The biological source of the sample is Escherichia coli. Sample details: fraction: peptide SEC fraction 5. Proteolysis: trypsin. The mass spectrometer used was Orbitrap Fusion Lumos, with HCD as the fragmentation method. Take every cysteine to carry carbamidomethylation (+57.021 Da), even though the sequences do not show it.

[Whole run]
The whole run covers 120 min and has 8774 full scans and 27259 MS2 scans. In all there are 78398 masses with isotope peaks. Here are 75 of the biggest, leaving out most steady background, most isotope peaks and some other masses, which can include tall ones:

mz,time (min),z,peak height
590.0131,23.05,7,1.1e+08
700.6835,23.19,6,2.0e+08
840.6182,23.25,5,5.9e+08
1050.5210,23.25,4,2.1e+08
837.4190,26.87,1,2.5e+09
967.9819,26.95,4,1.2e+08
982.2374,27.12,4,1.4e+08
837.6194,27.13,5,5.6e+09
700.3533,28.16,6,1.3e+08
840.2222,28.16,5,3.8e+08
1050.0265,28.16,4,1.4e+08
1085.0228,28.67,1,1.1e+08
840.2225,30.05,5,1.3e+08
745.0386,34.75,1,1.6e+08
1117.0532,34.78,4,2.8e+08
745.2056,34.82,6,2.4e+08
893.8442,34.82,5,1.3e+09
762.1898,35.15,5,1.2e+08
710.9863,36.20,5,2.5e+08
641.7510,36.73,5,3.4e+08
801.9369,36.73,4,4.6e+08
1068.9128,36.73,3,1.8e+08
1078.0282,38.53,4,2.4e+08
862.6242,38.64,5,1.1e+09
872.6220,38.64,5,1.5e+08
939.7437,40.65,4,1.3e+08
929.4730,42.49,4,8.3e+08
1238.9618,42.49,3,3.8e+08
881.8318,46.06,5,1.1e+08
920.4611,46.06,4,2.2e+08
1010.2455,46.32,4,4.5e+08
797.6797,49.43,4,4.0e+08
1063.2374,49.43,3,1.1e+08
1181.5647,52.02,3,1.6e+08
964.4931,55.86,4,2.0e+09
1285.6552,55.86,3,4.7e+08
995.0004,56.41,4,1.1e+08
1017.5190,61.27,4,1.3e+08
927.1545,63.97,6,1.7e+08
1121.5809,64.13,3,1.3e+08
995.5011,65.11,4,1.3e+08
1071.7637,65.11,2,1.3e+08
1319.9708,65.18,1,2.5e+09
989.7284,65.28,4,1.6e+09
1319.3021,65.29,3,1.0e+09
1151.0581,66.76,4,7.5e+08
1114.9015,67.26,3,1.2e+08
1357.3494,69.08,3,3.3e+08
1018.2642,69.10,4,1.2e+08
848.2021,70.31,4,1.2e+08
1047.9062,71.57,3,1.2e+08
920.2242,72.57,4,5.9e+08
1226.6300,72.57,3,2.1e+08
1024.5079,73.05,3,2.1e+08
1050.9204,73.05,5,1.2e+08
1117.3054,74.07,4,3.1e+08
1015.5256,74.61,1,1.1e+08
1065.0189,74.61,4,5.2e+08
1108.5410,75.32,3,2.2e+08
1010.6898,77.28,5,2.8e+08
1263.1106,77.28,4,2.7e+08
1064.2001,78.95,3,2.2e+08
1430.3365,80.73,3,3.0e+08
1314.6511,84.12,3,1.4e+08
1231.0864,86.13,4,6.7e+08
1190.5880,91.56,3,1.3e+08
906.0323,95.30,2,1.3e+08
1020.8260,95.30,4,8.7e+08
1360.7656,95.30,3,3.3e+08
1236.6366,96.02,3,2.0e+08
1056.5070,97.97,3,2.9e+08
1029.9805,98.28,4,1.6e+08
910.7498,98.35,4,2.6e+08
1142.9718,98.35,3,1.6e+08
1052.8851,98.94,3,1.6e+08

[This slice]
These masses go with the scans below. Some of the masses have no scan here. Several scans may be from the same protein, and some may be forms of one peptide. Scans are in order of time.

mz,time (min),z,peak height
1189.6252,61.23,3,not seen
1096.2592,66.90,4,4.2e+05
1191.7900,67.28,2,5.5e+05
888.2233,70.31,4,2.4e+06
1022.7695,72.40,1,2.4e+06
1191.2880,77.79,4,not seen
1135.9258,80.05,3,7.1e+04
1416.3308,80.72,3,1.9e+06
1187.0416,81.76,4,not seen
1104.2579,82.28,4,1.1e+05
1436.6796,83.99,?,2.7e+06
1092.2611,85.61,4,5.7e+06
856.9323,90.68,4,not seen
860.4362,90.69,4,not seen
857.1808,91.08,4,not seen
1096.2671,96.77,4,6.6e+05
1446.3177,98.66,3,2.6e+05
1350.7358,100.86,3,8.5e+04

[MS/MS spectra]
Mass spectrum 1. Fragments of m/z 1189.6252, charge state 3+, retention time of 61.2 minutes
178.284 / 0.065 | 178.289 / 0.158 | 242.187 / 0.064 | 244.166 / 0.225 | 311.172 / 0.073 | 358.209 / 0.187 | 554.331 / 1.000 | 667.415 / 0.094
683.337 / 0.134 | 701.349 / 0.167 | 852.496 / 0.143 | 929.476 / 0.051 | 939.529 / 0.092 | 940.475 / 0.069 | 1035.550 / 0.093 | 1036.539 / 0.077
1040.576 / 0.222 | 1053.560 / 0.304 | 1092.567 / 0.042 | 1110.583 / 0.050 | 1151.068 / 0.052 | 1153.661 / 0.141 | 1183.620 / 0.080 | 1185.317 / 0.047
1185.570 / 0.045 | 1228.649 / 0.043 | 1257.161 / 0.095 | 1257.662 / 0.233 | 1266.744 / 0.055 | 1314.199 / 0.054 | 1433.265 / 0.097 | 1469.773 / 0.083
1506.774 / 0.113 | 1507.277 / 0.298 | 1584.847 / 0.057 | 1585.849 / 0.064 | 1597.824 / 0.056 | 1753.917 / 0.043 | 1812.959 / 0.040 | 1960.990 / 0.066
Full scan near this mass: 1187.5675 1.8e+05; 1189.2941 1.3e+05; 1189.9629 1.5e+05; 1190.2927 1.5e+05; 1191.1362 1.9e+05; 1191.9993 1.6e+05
First choice: TIATENAPAAIGPYVQGVDLGNM(+15.99)IITSGQIPVNPK isolated at M+1
Match confidence: 90%
Ion assignments:
- 244.166: y2
- 358.209: y3
- 554.331: y5
- 667.415: y6
- 852.496: y8
- 939.529: y9
- 1040.576: y10
- 1153.661: y11
- 1266.744: y12
- 1584.847: y15
- 1812.959: y17
- 1228.649: y23++
- 1257.161: y24++
- 1433.265: y28++
- 701.349: b7
- 940.475: b10
- 1053.560: b11
- 1110.583: b12
- 1469.773: b15
- 1597.824: b16
- 1753.917: b18
- 683.337: b7-H2O
- 1035.550: b11-H2O
- 1036.539: b11-NH3
- 1092.567: b12-H2O
- 1183.620: prec-NH3+++
- 311.172: internal PVN
- 1257.662: y24++ isotope
- 1585.849: y15 isotope

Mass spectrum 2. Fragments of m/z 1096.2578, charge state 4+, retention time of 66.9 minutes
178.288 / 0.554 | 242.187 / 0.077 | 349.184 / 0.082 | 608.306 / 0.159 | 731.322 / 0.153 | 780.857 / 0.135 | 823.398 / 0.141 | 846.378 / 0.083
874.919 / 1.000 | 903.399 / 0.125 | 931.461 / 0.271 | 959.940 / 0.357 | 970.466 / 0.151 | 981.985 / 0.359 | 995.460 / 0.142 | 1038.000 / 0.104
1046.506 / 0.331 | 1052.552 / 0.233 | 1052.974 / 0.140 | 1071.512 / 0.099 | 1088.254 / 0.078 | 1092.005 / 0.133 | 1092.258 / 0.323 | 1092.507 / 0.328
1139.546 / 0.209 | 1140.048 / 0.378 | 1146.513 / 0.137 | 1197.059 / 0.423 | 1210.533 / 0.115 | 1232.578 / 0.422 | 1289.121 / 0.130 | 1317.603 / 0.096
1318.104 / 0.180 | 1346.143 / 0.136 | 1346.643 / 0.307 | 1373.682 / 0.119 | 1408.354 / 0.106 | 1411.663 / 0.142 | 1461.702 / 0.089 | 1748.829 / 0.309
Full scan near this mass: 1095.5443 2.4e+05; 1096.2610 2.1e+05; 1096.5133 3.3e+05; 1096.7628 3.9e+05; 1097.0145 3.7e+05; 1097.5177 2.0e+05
First choice: LHDEISQFTDQM(+15.99)VMNLADWETLPYDSFSPHQDIISSR
Match confidence: 99%
Ion assignments:
- 349.184: y3
- 1052.552: y9
- 1373.682: y12
- 1748.829: y15
- 874.919: y15++
- 931.461: y16++
- 981.985: y17++
- 1046.506: y18++
- 1139.546: y19++
- 1197.059: y20++
- 1232.578: y21++
- 1289.121: y22++
- 1346.143: y23++
- 1411.663: y24++
- 608.306: b5
- 823.398: b7
- 970.466: b8
- 1071.512: b9
- 731.322: b12++
- 780.857: b13++
- 846.378: b14++
- 903.399: b15++
- 959.940: b16++
- 995.460: b17++
- 1052.974: b18++
- 1210.533: b20++
- 1317.603: b22++
- 1038.000: y18-NH3++
- 1092.005: prec-NH3++++
- 1092.258: prec-NH3++++ isotope
- 1092.507: prec-NH3++++ 2nd isotope
- 1140.048: y19++ isotope
- 1318.104: b22++ isotope
- 1346.643: y23++ isotope

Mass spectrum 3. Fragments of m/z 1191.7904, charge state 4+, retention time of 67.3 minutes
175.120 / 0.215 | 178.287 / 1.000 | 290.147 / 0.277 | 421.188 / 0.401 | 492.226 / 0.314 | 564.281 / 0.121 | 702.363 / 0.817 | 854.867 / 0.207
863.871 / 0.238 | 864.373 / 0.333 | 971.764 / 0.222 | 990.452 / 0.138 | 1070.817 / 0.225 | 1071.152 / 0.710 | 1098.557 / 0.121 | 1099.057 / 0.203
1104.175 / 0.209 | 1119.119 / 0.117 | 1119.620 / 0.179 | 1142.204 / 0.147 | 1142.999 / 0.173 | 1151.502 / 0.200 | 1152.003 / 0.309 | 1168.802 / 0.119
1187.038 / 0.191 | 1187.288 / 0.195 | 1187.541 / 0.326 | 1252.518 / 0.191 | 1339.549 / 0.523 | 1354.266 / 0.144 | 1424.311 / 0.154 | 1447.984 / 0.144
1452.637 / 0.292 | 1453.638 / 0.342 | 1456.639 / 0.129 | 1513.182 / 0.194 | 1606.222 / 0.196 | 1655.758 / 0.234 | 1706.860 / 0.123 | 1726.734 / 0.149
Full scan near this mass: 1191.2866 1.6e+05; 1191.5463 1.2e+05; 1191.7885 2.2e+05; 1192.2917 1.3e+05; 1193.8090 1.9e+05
First choice: HDREQYQLFCDSFPFETTPDQAQAINAVLSDM(+15.99)CQPLAMDR isolated at M+3
Match confidence: 55%
Close rivals: HDREQYQLFCDSFPFETTPDQAQAIN(+0.98)AVLSDM(+15.99)CQPLAMDR isolated at M+2 (prob. 35%)
Ion assignments (first sequence):
- 175.120: y1
- 290.147: y2
- 421.188: y3
- 492.226: y4
- 702.363: y6
- 990.452: y8
- 1252.518: y10
- 1339.549: y11
- 1452.637: y12
- 1726.734: b13
- 863.871: b13++
- 1151.502: b18++
- 1456.639: b24++
- 1513.182: b25++
- 1070.817: b27+++
- 854.867: b13-H2O++
- 1142.999: b18-NH3++
- 864.373: b13++ isotope
- 1071.152: b27+++ isotope
- 1152.003: b18++ isotope
- 1453.638: y12 isotope

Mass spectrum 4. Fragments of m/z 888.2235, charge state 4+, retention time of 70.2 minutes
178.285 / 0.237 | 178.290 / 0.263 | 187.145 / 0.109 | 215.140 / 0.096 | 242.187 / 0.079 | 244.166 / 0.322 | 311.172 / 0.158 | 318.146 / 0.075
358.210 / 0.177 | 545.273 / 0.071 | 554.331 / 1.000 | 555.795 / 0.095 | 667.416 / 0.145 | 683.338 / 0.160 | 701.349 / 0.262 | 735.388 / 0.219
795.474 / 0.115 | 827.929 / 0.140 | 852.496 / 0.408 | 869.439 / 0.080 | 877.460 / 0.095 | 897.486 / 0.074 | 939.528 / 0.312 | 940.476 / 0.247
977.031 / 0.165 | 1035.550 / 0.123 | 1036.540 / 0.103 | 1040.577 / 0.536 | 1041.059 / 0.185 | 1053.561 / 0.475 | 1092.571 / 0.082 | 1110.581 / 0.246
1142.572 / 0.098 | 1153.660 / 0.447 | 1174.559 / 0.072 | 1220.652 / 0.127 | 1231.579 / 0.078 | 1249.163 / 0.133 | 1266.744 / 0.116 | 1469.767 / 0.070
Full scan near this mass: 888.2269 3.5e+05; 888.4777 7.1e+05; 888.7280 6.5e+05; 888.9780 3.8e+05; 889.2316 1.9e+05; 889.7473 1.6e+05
First choice: TIATENAPAAIGPYVQGVDLGNMIITSGQIPVNPK
Match confidence: 99%
Ion assignments:
- 244.166: y2
- 358.210: y3
- 554.331: y5
- 667.416: y6
- 795.474: y7
- 852.496: y8
- 939.528: y9
- 1040.577: y10
- 1153.660: y11
- 1266.744: y12
- 977.031: y19++
- 1041.059: y20++
- 1220.652: y23++
- 1249.163: y24++
- 215.140: b2
- 701.349: b7
- 869.439: b9
- 940.476: b10
- 1053.561: b11
- 1110.581: b12
- 1469.767: b15
- 683.338: b7-H2O
- 1035.550: b11-H2O
- 1036.540: b11-NH3
- 1092.571: b12-H2O
- 187.145: a2
- 311.172: internal PVN
- 318.146: internal GPY
- 545.273: internal PYVQG

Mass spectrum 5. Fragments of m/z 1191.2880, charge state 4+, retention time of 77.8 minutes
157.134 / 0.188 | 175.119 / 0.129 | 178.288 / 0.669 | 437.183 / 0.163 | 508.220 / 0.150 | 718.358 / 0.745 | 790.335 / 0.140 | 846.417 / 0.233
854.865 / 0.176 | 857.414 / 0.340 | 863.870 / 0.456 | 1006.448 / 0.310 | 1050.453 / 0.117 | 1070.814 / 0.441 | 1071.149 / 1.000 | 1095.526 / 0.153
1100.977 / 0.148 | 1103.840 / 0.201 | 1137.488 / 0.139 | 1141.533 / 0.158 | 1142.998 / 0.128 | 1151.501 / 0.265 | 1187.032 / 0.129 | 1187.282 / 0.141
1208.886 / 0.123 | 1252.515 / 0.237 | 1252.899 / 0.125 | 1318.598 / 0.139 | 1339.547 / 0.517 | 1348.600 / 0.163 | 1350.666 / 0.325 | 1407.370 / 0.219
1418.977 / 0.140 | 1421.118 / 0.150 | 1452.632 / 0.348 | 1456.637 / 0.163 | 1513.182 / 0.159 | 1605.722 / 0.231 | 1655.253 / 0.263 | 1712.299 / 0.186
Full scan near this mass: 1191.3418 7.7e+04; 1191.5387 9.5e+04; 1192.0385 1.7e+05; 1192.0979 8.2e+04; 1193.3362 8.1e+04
First choice: HDREQYQLFCDSFPFETTPDQAQAINAVLSDMCQPLAM(+15.99)DR isolated at M+1
Match confidence: 90%
Ion assignments:
- 175.119: y1
- 437.183: y3
- 508.220: y4
- 718.358: y6
- 846.417: y7
- 1006.448: y8
- 1137.488: y9
- 1252.515: y10
- 1339.547: y11
- 1452.632: y12
- 790.335: b12++
- 863.870: b13++
- 1050.453: b16++
- 1100.977: b17++
- 1151.501: b18++
- 1421.118: b23++
- 1456.637: b24++
- 1513.182: b25++
- 1605.722: b27++
- 1070.814: b27+++
- 1655.253: b28++
- 1103.840: b28+++
- 1141.533: b29+++
- 1208.886: b31+++
- 1348.600: b34+++
- 854.865: b13-H2O++
- 1071.149: b27+++ isotope

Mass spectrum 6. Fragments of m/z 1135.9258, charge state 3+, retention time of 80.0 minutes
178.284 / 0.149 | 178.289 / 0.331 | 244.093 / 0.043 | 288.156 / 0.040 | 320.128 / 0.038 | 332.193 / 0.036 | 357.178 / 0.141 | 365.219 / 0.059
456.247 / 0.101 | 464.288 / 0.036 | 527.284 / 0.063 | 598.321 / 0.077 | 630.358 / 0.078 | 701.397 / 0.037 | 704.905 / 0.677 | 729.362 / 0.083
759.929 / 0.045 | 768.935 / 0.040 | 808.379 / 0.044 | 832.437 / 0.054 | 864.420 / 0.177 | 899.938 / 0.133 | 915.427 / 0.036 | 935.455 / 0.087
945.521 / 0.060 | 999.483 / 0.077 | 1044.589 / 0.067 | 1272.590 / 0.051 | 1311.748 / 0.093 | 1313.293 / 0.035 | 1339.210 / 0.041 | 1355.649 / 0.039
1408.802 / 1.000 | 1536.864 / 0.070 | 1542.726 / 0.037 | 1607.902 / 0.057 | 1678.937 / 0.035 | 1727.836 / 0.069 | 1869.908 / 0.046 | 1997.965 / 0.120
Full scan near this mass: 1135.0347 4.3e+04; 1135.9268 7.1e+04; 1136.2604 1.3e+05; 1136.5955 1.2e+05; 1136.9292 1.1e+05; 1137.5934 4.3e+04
First choice: NELVAAMGEENQTLNLAAQPPAVVLMAGLQGAGK
Match confidence: 99%
Ion assignments:
- 332.193: y4
- 630.358: y7
- 701.397: y8
- 832.437: y9
- 945.521: y10
- 1044.589: y11
- 1311.748: y14
- 1408.802: y15
- 704.905: y15++
- 1536.864: y16
- 768.935: y16++
- 1607.902: y17
- 1678.937: y18
- 1339.210: y27++
- 244.093: b2
- 357.178: b3
- 456.247: b4
- 527.284: b5
- 598.321: b6
- 729.362: b7
- 915.427: b9
- 1727.836: b16
- 1869.908: b18
- 1997.965: b19
- 365.219: internal PPAV
- 464.288: internal PPAVV

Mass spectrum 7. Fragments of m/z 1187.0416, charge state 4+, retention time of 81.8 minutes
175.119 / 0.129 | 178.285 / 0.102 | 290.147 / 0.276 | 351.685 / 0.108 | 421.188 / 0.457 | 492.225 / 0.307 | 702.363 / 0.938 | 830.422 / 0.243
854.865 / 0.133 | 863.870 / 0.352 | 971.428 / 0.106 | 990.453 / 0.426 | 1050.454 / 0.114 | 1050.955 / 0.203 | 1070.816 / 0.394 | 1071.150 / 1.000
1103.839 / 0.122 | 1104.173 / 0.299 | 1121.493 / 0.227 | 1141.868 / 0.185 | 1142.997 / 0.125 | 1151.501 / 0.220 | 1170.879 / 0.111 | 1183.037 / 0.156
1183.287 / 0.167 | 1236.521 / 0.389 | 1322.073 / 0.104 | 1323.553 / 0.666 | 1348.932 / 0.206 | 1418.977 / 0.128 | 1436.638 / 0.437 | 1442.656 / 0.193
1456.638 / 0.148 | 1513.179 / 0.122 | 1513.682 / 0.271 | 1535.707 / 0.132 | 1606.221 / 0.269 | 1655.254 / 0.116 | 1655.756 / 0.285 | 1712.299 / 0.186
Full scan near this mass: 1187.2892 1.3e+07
First choice: HDREQYQLFCDSFPFETTPDQAQAINAVLSDMCQPLAMDR
Match confidence: 90%
Ion assignments:
- 175.119: y1
- 290.147: y2
- 421.188: y3
- 492.225: y4
- 702.363: y6
- 351.685: y6++
- 830.422: y7
- 990.453: y8
- 1121.493: y9
- 1236.521: y10
- 1323.553: y11
- 1436.638: y12
- 1535.707: y13
- 863.870: b13++
- 1050.454: b16++
- 1151.501: b18++
- 1456.638: b24++
- 971.428: b24+++
- 1513.179: b25++
- 1070.816: b27+++
- 1655.254: b28++
- 1103.839: b28+++
- 854.865: b13-H2O++
- 1142.997: b18-NH3++
- 1050.955: b16++ isotope
- 1071.150: b27+++ isotope
- 1104.173: b28+++ isotope
- 1513.682: b25++ isotope
- 1655.756: b28++ isotope

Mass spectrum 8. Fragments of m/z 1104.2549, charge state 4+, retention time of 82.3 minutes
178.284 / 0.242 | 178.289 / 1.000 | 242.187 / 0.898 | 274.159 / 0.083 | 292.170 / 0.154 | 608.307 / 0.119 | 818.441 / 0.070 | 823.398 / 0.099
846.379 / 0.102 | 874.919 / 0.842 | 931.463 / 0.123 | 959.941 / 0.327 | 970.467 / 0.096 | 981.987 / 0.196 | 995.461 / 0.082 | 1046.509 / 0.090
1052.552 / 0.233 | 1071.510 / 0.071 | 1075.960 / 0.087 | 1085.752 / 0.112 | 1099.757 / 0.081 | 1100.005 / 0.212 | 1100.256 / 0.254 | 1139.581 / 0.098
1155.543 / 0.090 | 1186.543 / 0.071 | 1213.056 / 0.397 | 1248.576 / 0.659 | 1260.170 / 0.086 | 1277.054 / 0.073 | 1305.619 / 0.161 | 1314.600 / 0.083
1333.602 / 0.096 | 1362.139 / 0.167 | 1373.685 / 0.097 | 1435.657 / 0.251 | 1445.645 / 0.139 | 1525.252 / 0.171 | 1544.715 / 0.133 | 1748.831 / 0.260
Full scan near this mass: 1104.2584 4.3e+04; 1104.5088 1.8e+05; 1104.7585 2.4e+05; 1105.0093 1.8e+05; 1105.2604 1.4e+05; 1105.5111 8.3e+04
Compared with scan 2, the neutral mass is about 31.99 Da heavier. Shared peaks include that scan's b17++, y9, y12, y15, y15++, y16++, y17++ and y18++. Moved by the same mass, divided by the ion's charge: scan 2's b22++ to 1333.602, y19++ to 1155.543, y20++ to 1213.056, y21++ to 1248.576, y23++ to 1362.139.
First choice: LHDEISQFTDQMVM(+15.99)NLADW(+31.99)ETLPYDSFSPHQDIISSR
Match confidence: 90%
Ion assignments:
- 818.441: y7
- 1052.552: y9
- 1139.581: y10
- 1373.685: y12
- 1748.831: y15
- 874.919: y15++
- 931.463: y16++
- 981.987: y17++
- 1046.509: y18++
- 1155.543: y19++
- 1213.056: y20++
- 1248.576: y21++
- 1362.139: y23++
- 1435.657: y24++
- 608.307: b5
- 823.398: b7
- 970.467: b8
- 1071.510: b9
- 1186.543: b10
- 1314.600: b11
- 1445.645: b12
- 1544.715: b13
- 846.379: b14++
- 959.941: b16++
- 995.461: b17++
- 1277.054: b21++
- 1333.602: b22++
- 1099.757: prec-H2O++++
- 1100.005: prec-NH3++++
- 1100.256: prec-NH3++++ isotope

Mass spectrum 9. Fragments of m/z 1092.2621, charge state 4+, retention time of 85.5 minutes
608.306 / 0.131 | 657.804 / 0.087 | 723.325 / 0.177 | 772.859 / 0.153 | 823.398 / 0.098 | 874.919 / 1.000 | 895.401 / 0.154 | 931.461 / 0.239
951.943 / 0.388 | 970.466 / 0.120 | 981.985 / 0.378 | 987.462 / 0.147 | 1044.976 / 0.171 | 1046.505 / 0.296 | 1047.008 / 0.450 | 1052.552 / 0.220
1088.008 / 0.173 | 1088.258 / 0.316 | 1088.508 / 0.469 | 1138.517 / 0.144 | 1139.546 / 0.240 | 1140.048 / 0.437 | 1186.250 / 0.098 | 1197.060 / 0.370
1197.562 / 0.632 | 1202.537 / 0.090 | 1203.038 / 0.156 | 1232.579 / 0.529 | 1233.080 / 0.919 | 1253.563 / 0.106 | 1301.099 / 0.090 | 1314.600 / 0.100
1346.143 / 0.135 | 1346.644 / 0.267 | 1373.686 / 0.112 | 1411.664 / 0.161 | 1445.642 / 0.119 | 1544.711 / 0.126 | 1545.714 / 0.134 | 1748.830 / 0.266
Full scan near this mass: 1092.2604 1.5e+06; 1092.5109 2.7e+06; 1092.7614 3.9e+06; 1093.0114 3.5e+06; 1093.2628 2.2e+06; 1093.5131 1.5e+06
Against scan 2, this peptide measures about 15.98 Da lighter. Shared peaks include that scan's y16++, y17++, y18++, y19++, y20++, y21++, y23++ and y24++. Moved by the same mass, divided by the ion's charge: that scan's b12++ to 723.325, b13++ to 772.859, b15++ to 895.401, b16++ to 951.943, b17++ to 987.462.
First choice: LHDEISQFTDQMVMNLADWETLPYDSFSPHQDIISSR
Match confidence: 90%
Ion assignments:
- 1052.552: y9
- 1373.686: y12
- 1748.830: y15
- 874.919: y15++
- 931.461: y16++
- 981.985: y17++
- 1046.505: y18++
- 1139.546: y19++
- 1197.060: y20++
- 1232.579: y21++
- 1346.143: y23++
- 1411.664: y24++
- 608.306: b5
- 823.398: b7
- 970.466: b8
- 1314.600: b11
- 657.804: b11++
- 1445.642: b12
- 723.325: b12++
- 1544.711: b13
- 772.859: b13++
- 895.401: b15++
- 951.943: b16++
- 987.462: b17++
- 1044.976: b18++
- 1202.537: b20++
- 1301.099: b22-NH3++
- 1088.008: prec-NH3++++
- 1047.008: y18++ isotope
- 1088.258: prec-NH3++++ isotope
- 1088.508: prec-NH3++++ 2nd isotope
- 1140.048: y19++ isotope
- 1197.562: y20++ isotope
- 1203.038: b20++ isotope
- 1233.080: y21++ isotope
- 1346.644: y23++ isotope
- 1545.714: b13 isotope

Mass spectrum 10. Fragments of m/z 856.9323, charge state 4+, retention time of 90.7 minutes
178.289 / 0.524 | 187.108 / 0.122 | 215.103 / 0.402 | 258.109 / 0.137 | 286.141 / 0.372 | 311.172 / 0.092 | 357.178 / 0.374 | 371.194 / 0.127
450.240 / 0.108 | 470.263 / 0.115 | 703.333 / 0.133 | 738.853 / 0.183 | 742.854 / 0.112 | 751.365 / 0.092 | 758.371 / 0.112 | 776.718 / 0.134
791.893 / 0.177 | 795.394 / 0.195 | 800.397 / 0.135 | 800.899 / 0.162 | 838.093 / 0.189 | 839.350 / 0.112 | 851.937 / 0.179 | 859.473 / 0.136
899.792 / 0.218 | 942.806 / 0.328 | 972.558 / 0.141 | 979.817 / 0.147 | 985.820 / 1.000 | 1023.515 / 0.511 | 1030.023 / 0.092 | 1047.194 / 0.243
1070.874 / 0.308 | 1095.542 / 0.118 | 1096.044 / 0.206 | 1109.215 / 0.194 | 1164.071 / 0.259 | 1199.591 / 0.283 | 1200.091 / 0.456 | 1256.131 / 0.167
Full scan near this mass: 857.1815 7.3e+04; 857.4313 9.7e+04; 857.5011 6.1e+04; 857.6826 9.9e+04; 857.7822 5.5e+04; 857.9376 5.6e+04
First choice: VDAAIEESVIAHMNELLIALSDDAELSREDR
Match confidence: 99%
Ion assignments:
- 703.333: y12++
- 738.853: y13++
- 795.394: y14++
- 851.937: y15++
- 1030.023: y18++
- 1095.542: y19++
- 1164.071: y20++
- 1199.591: y21++
- 1256.131: y22++
- 899.792: y24+++
- 942.806: y25+++
- 985.820: y26+++
- 1023.515: y27+++
- 1047.194: y28+++
- 1070.874: y29+++
- 1109.215: y30+++
- 215.103: b2
- 286.141: b3
- 357.178: b4
- 470.263: b5
- 187.108: a2
- 258.109: internal DAA
- 371.194: internal DAAI
- 1096.044: y19++ isotope
- 1200.091: y21++ isotope

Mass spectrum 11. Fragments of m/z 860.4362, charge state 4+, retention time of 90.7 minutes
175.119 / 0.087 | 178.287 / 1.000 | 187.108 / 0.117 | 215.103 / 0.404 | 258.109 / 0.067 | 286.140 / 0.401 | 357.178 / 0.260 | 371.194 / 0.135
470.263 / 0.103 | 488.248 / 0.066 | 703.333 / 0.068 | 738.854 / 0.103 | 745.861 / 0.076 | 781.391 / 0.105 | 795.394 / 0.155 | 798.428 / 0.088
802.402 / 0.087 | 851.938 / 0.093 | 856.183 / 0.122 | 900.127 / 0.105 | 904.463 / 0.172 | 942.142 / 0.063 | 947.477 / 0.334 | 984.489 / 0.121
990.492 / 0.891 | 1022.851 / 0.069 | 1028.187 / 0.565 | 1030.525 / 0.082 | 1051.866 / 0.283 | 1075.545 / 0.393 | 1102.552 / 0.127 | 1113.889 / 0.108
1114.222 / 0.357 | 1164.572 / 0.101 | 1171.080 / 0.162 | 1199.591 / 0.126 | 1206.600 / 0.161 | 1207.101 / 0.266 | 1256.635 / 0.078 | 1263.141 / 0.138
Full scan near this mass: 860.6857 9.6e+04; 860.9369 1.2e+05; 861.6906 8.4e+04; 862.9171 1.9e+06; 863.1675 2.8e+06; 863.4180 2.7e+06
Relative to scan 10, this peptide measures about 14.02 Da heavier. Recurring here: that scan's b2, b3, b4, b5, y12++, y13++, y14++ and y15++. Shifted by that mass, divided by the ion's charge: scan 10's y19++ to 1102.552, y20++ to 1171.080, y21++ to 1206.600, y22++ to 1263.141, y25+++ to 947.477.
First choice: VDAAIEESVIAHMNE(+14.02)LLIALSDDAELSREDR
Match confidence: 85%
Ion assignments:
- 175.119: y1
- 488.248: y8++
- 703.333: y12++
- 738.854: y13++
- 795.394: y14++
- 851.938: y15++
- 1102.552: y19++
- 1171.080: y20++
- 1206.600: y21++
- 1263.141: y22++
- 947.477: y25+++
- 990.492: y26+++
- 1028.187: y27+++
- 1051.866: y28+++
- 1075.545: y29+++
- 1113.889: y30+++
- 215.103: b2
- 286.140: b3
- 357.178: b4
- 470.263: b5
- 187.108: a2
- 856.183: prec-NH3++++
- 258.109: internal NE(+14.02)
- 371.194: internal NE(+14.02)L
- 1114.222: y30+++ isotope
- 1207.101: y21++ isotope

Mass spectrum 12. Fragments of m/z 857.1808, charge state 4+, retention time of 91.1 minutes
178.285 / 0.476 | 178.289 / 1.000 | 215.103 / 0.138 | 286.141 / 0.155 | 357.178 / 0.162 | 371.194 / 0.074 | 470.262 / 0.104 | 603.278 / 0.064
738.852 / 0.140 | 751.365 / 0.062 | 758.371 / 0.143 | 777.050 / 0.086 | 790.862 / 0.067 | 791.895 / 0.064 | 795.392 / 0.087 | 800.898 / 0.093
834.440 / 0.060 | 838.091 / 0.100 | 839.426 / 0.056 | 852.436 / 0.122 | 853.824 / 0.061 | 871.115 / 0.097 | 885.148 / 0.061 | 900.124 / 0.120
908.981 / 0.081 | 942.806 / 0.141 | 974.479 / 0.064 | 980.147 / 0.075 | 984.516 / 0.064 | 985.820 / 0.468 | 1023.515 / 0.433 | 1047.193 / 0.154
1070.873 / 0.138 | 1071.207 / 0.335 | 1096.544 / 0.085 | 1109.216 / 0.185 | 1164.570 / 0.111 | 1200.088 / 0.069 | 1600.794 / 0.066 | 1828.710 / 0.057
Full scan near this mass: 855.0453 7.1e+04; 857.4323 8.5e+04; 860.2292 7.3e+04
First choice: unassigned

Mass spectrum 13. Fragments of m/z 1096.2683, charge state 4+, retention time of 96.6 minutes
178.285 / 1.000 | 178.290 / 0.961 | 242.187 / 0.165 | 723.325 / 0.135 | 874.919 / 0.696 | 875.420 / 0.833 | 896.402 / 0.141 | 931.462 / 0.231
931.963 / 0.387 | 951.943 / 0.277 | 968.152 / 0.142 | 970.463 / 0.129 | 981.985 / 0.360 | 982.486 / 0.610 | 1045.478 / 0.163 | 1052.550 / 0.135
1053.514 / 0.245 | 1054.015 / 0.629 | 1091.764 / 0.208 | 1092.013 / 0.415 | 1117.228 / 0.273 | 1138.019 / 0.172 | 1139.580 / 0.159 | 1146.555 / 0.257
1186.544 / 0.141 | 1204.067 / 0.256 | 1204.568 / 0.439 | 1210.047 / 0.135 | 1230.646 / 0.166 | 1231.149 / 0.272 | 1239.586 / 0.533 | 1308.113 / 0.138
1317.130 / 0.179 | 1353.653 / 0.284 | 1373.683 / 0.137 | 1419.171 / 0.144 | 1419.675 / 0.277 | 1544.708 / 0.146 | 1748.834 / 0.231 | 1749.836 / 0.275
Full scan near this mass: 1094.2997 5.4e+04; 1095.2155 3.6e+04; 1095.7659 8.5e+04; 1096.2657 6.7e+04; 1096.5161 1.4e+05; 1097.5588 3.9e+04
Same precursor as scan 2, but 30 min later. A modification may sit on another residue here, which would move the fragments between the two sites. Recurring here: scan 2's b8, y9, y12, y15, y15++, y16++ and y17++.
First choice: LHDEISQFTDQMVM(+15.99)NLADWETLPYDSFSPHQDIISSR
Match confidence: 85%
Ion assignments:
- 1052.550: y9
- 1139.580: y10
- 1373.683: y12
- 1748.834: y15
- 874.919: y15++
- 931.462: y16++
- 981.985: y17++
- 1419.675: y24++
- 970.463: b8
- 1186.544: b10
- 723.325: b12++
- 1544.708: b13
- 1053.514: b9-H2O
- 1091.764: prec-H2O++++
- 1092.013: prec-NH3++++
- 875.420: y15++ isotope
- 931.963: y16++ isotope
- 982.486: y17++ isotope
- 1749.836: y15 isotope

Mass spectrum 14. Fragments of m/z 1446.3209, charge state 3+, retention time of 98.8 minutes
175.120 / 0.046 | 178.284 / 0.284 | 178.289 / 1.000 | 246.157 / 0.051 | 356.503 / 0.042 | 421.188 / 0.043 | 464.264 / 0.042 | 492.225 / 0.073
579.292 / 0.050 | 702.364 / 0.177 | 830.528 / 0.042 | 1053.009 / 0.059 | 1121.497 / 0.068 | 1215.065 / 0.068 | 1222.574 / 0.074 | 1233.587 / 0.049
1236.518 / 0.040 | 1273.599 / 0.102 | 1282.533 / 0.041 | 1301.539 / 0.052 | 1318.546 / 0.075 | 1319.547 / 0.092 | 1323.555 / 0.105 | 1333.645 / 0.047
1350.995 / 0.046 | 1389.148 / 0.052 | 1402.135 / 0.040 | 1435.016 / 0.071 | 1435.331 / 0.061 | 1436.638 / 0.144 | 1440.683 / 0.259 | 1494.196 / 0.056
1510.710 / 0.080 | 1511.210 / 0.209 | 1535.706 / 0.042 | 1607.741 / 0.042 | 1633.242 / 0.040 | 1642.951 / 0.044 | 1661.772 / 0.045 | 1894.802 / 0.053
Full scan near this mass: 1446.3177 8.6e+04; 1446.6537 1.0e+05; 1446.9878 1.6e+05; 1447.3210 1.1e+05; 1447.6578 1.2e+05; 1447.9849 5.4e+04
Relative to scan 7, this peptide measures about 408.20 Da lighter. Recurring here: scan 7's y3, y4, y6, y9, y10, y11, y12 and y13.
First choice: EQYQLFCDSFPFETTPDQAQAINAVLSDMCQPLAMDR
Match confidence: 90%
Ion assignments:
- 175.120: y1
- 421.188: y3
- 492.225: y4
- 702.364: y6
- 1121.497: y9
- 1236.518: y10
- 1323.555: y11
- 1436.638: y12
- 1535.706: y13
- 1222.574: y22++
- 1318.546: b10
- 1319.547: b10 isotope

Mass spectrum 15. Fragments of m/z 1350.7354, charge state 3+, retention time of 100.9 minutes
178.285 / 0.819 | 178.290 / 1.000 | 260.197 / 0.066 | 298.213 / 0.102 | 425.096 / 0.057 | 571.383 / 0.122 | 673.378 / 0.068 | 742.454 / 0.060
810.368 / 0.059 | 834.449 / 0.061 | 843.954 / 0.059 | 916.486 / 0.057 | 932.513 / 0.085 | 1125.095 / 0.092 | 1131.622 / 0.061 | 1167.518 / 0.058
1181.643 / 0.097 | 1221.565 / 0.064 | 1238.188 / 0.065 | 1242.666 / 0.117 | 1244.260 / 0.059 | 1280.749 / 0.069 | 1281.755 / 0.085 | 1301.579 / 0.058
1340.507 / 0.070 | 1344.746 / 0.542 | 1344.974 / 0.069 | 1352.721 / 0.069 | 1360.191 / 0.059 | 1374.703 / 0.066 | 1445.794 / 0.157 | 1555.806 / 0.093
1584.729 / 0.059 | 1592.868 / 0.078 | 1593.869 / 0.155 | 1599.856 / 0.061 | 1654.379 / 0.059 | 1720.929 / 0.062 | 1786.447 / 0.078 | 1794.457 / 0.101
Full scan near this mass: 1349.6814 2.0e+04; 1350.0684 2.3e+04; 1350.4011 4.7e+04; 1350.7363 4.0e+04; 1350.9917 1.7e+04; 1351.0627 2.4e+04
First choice: ALLYPLAEEELMSIILQTGLQQFTPTTLVDM(+15.99)PTLLK isolated at M+3
Match confidence: 55%
Close rivals: ALLYPLAEEELMSIILQTGLQ(+0.98)QFTPTTLVDM(+15.99)PTLLK isolated at M+2 (prob. 15%); ALLYPLAEEELMSIILQ(+0.98)TGLQQFTPTTLVDM(+15.99)PTLLK isolated at M+2 (prob. 15%)
Ion assignments (first sequence):
- 260.197: y2
- 571.383: y5
- 932.513: y8
- 1344.746: y12
- 1445.794: y13
- 1592.868: y14
- 1720.929: y15
- 298.213: b3
- 742.454: b7
- 1242.666: b11
- 1280.749: y12-CH4SO
- 916.486: y16-NH3++
- 1555.806: b14-H2O
- 1281.755: y12-CH4SO isotope
- 1593.869: y14 isotope

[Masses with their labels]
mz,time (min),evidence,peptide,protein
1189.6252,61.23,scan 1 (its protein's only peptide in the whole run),TIATENAPAAIGPYVQGVDLGNM(+15.99)IITSGQIPVNPK isolated at M+1,ridA (rests on one peptide)
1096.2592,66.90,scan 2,LHDEISQFTDQM(+15.99)VMNLADWETLPYDSFSPHQDIISSR,mfd
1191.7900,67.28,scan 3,HDREQYQLFCDSFPFETTPDQAQAINAVLSDM(+15.99)CQPLAMDR isolated at M+3 (uncertain),mfd
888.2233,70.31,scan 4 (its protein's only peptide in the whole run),TIATENAPAAIGPYVQGVDLGNMIITSGQIPVNPK,ridA (rests on one peptide)
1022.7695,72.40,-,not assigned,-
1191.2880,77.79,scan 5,HDREQYQLFCDSFPFETTPDQAQAINAVLSDMCQPLAM(+15.99)DR isolated at M+1,mfd
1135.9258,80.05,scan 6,NELVAAMGEENQTLNLAAQPPAVVLMAGLQGAGK,ffh
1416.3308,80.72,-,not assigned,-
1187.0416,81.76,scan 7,HDREQYQLFCDSFPFETTPDQAQAINAVLSDMCQPLAMDR,mfd
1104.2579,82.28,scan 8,LHDEISQFTDQMVM(+15.99)NLADW(+31.99)ETLPYDSFSPHQDIISSR,mfd
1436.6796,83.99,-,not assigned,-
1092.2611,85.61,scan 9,LHDEISQFTDQMVMNLADWETLPYDSFSPHQDIISSR,mfd
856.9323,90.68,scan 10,VDAAIEESVIAHMNELLIALSDDAELSREDR,ydcY
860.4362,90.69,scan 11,VDAAIEESVIAHMNE(+14.02)LLIALSDDAELSREDR,ydcY
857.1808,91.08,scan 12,not assigned,-
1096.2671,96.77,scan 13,LHDEISQFTDQMVM(+15.99)NLADWETLPYDSFSPHQDIISSR,mfd
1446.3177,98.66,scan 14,EQYQLFCDSFPFETTPDQAQAINAVLSDMCQPLAMDR,mfd
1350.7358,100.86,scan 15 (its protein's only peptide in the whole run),ALLYPLAEEELMSIILQTGLQQFTPTTLVDM(+15.99)PTLLK isolated at M+3 (uncertain),allR (rests on one peptide)

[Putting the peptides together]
- Scans 2, 3, 5, 7, 8, 9, 13 and 14: 3 peptides of Transcription-repair-coupling factor (mfd, P30958). These scans cover residues 55-91 and 585-624 of its 1148 residues.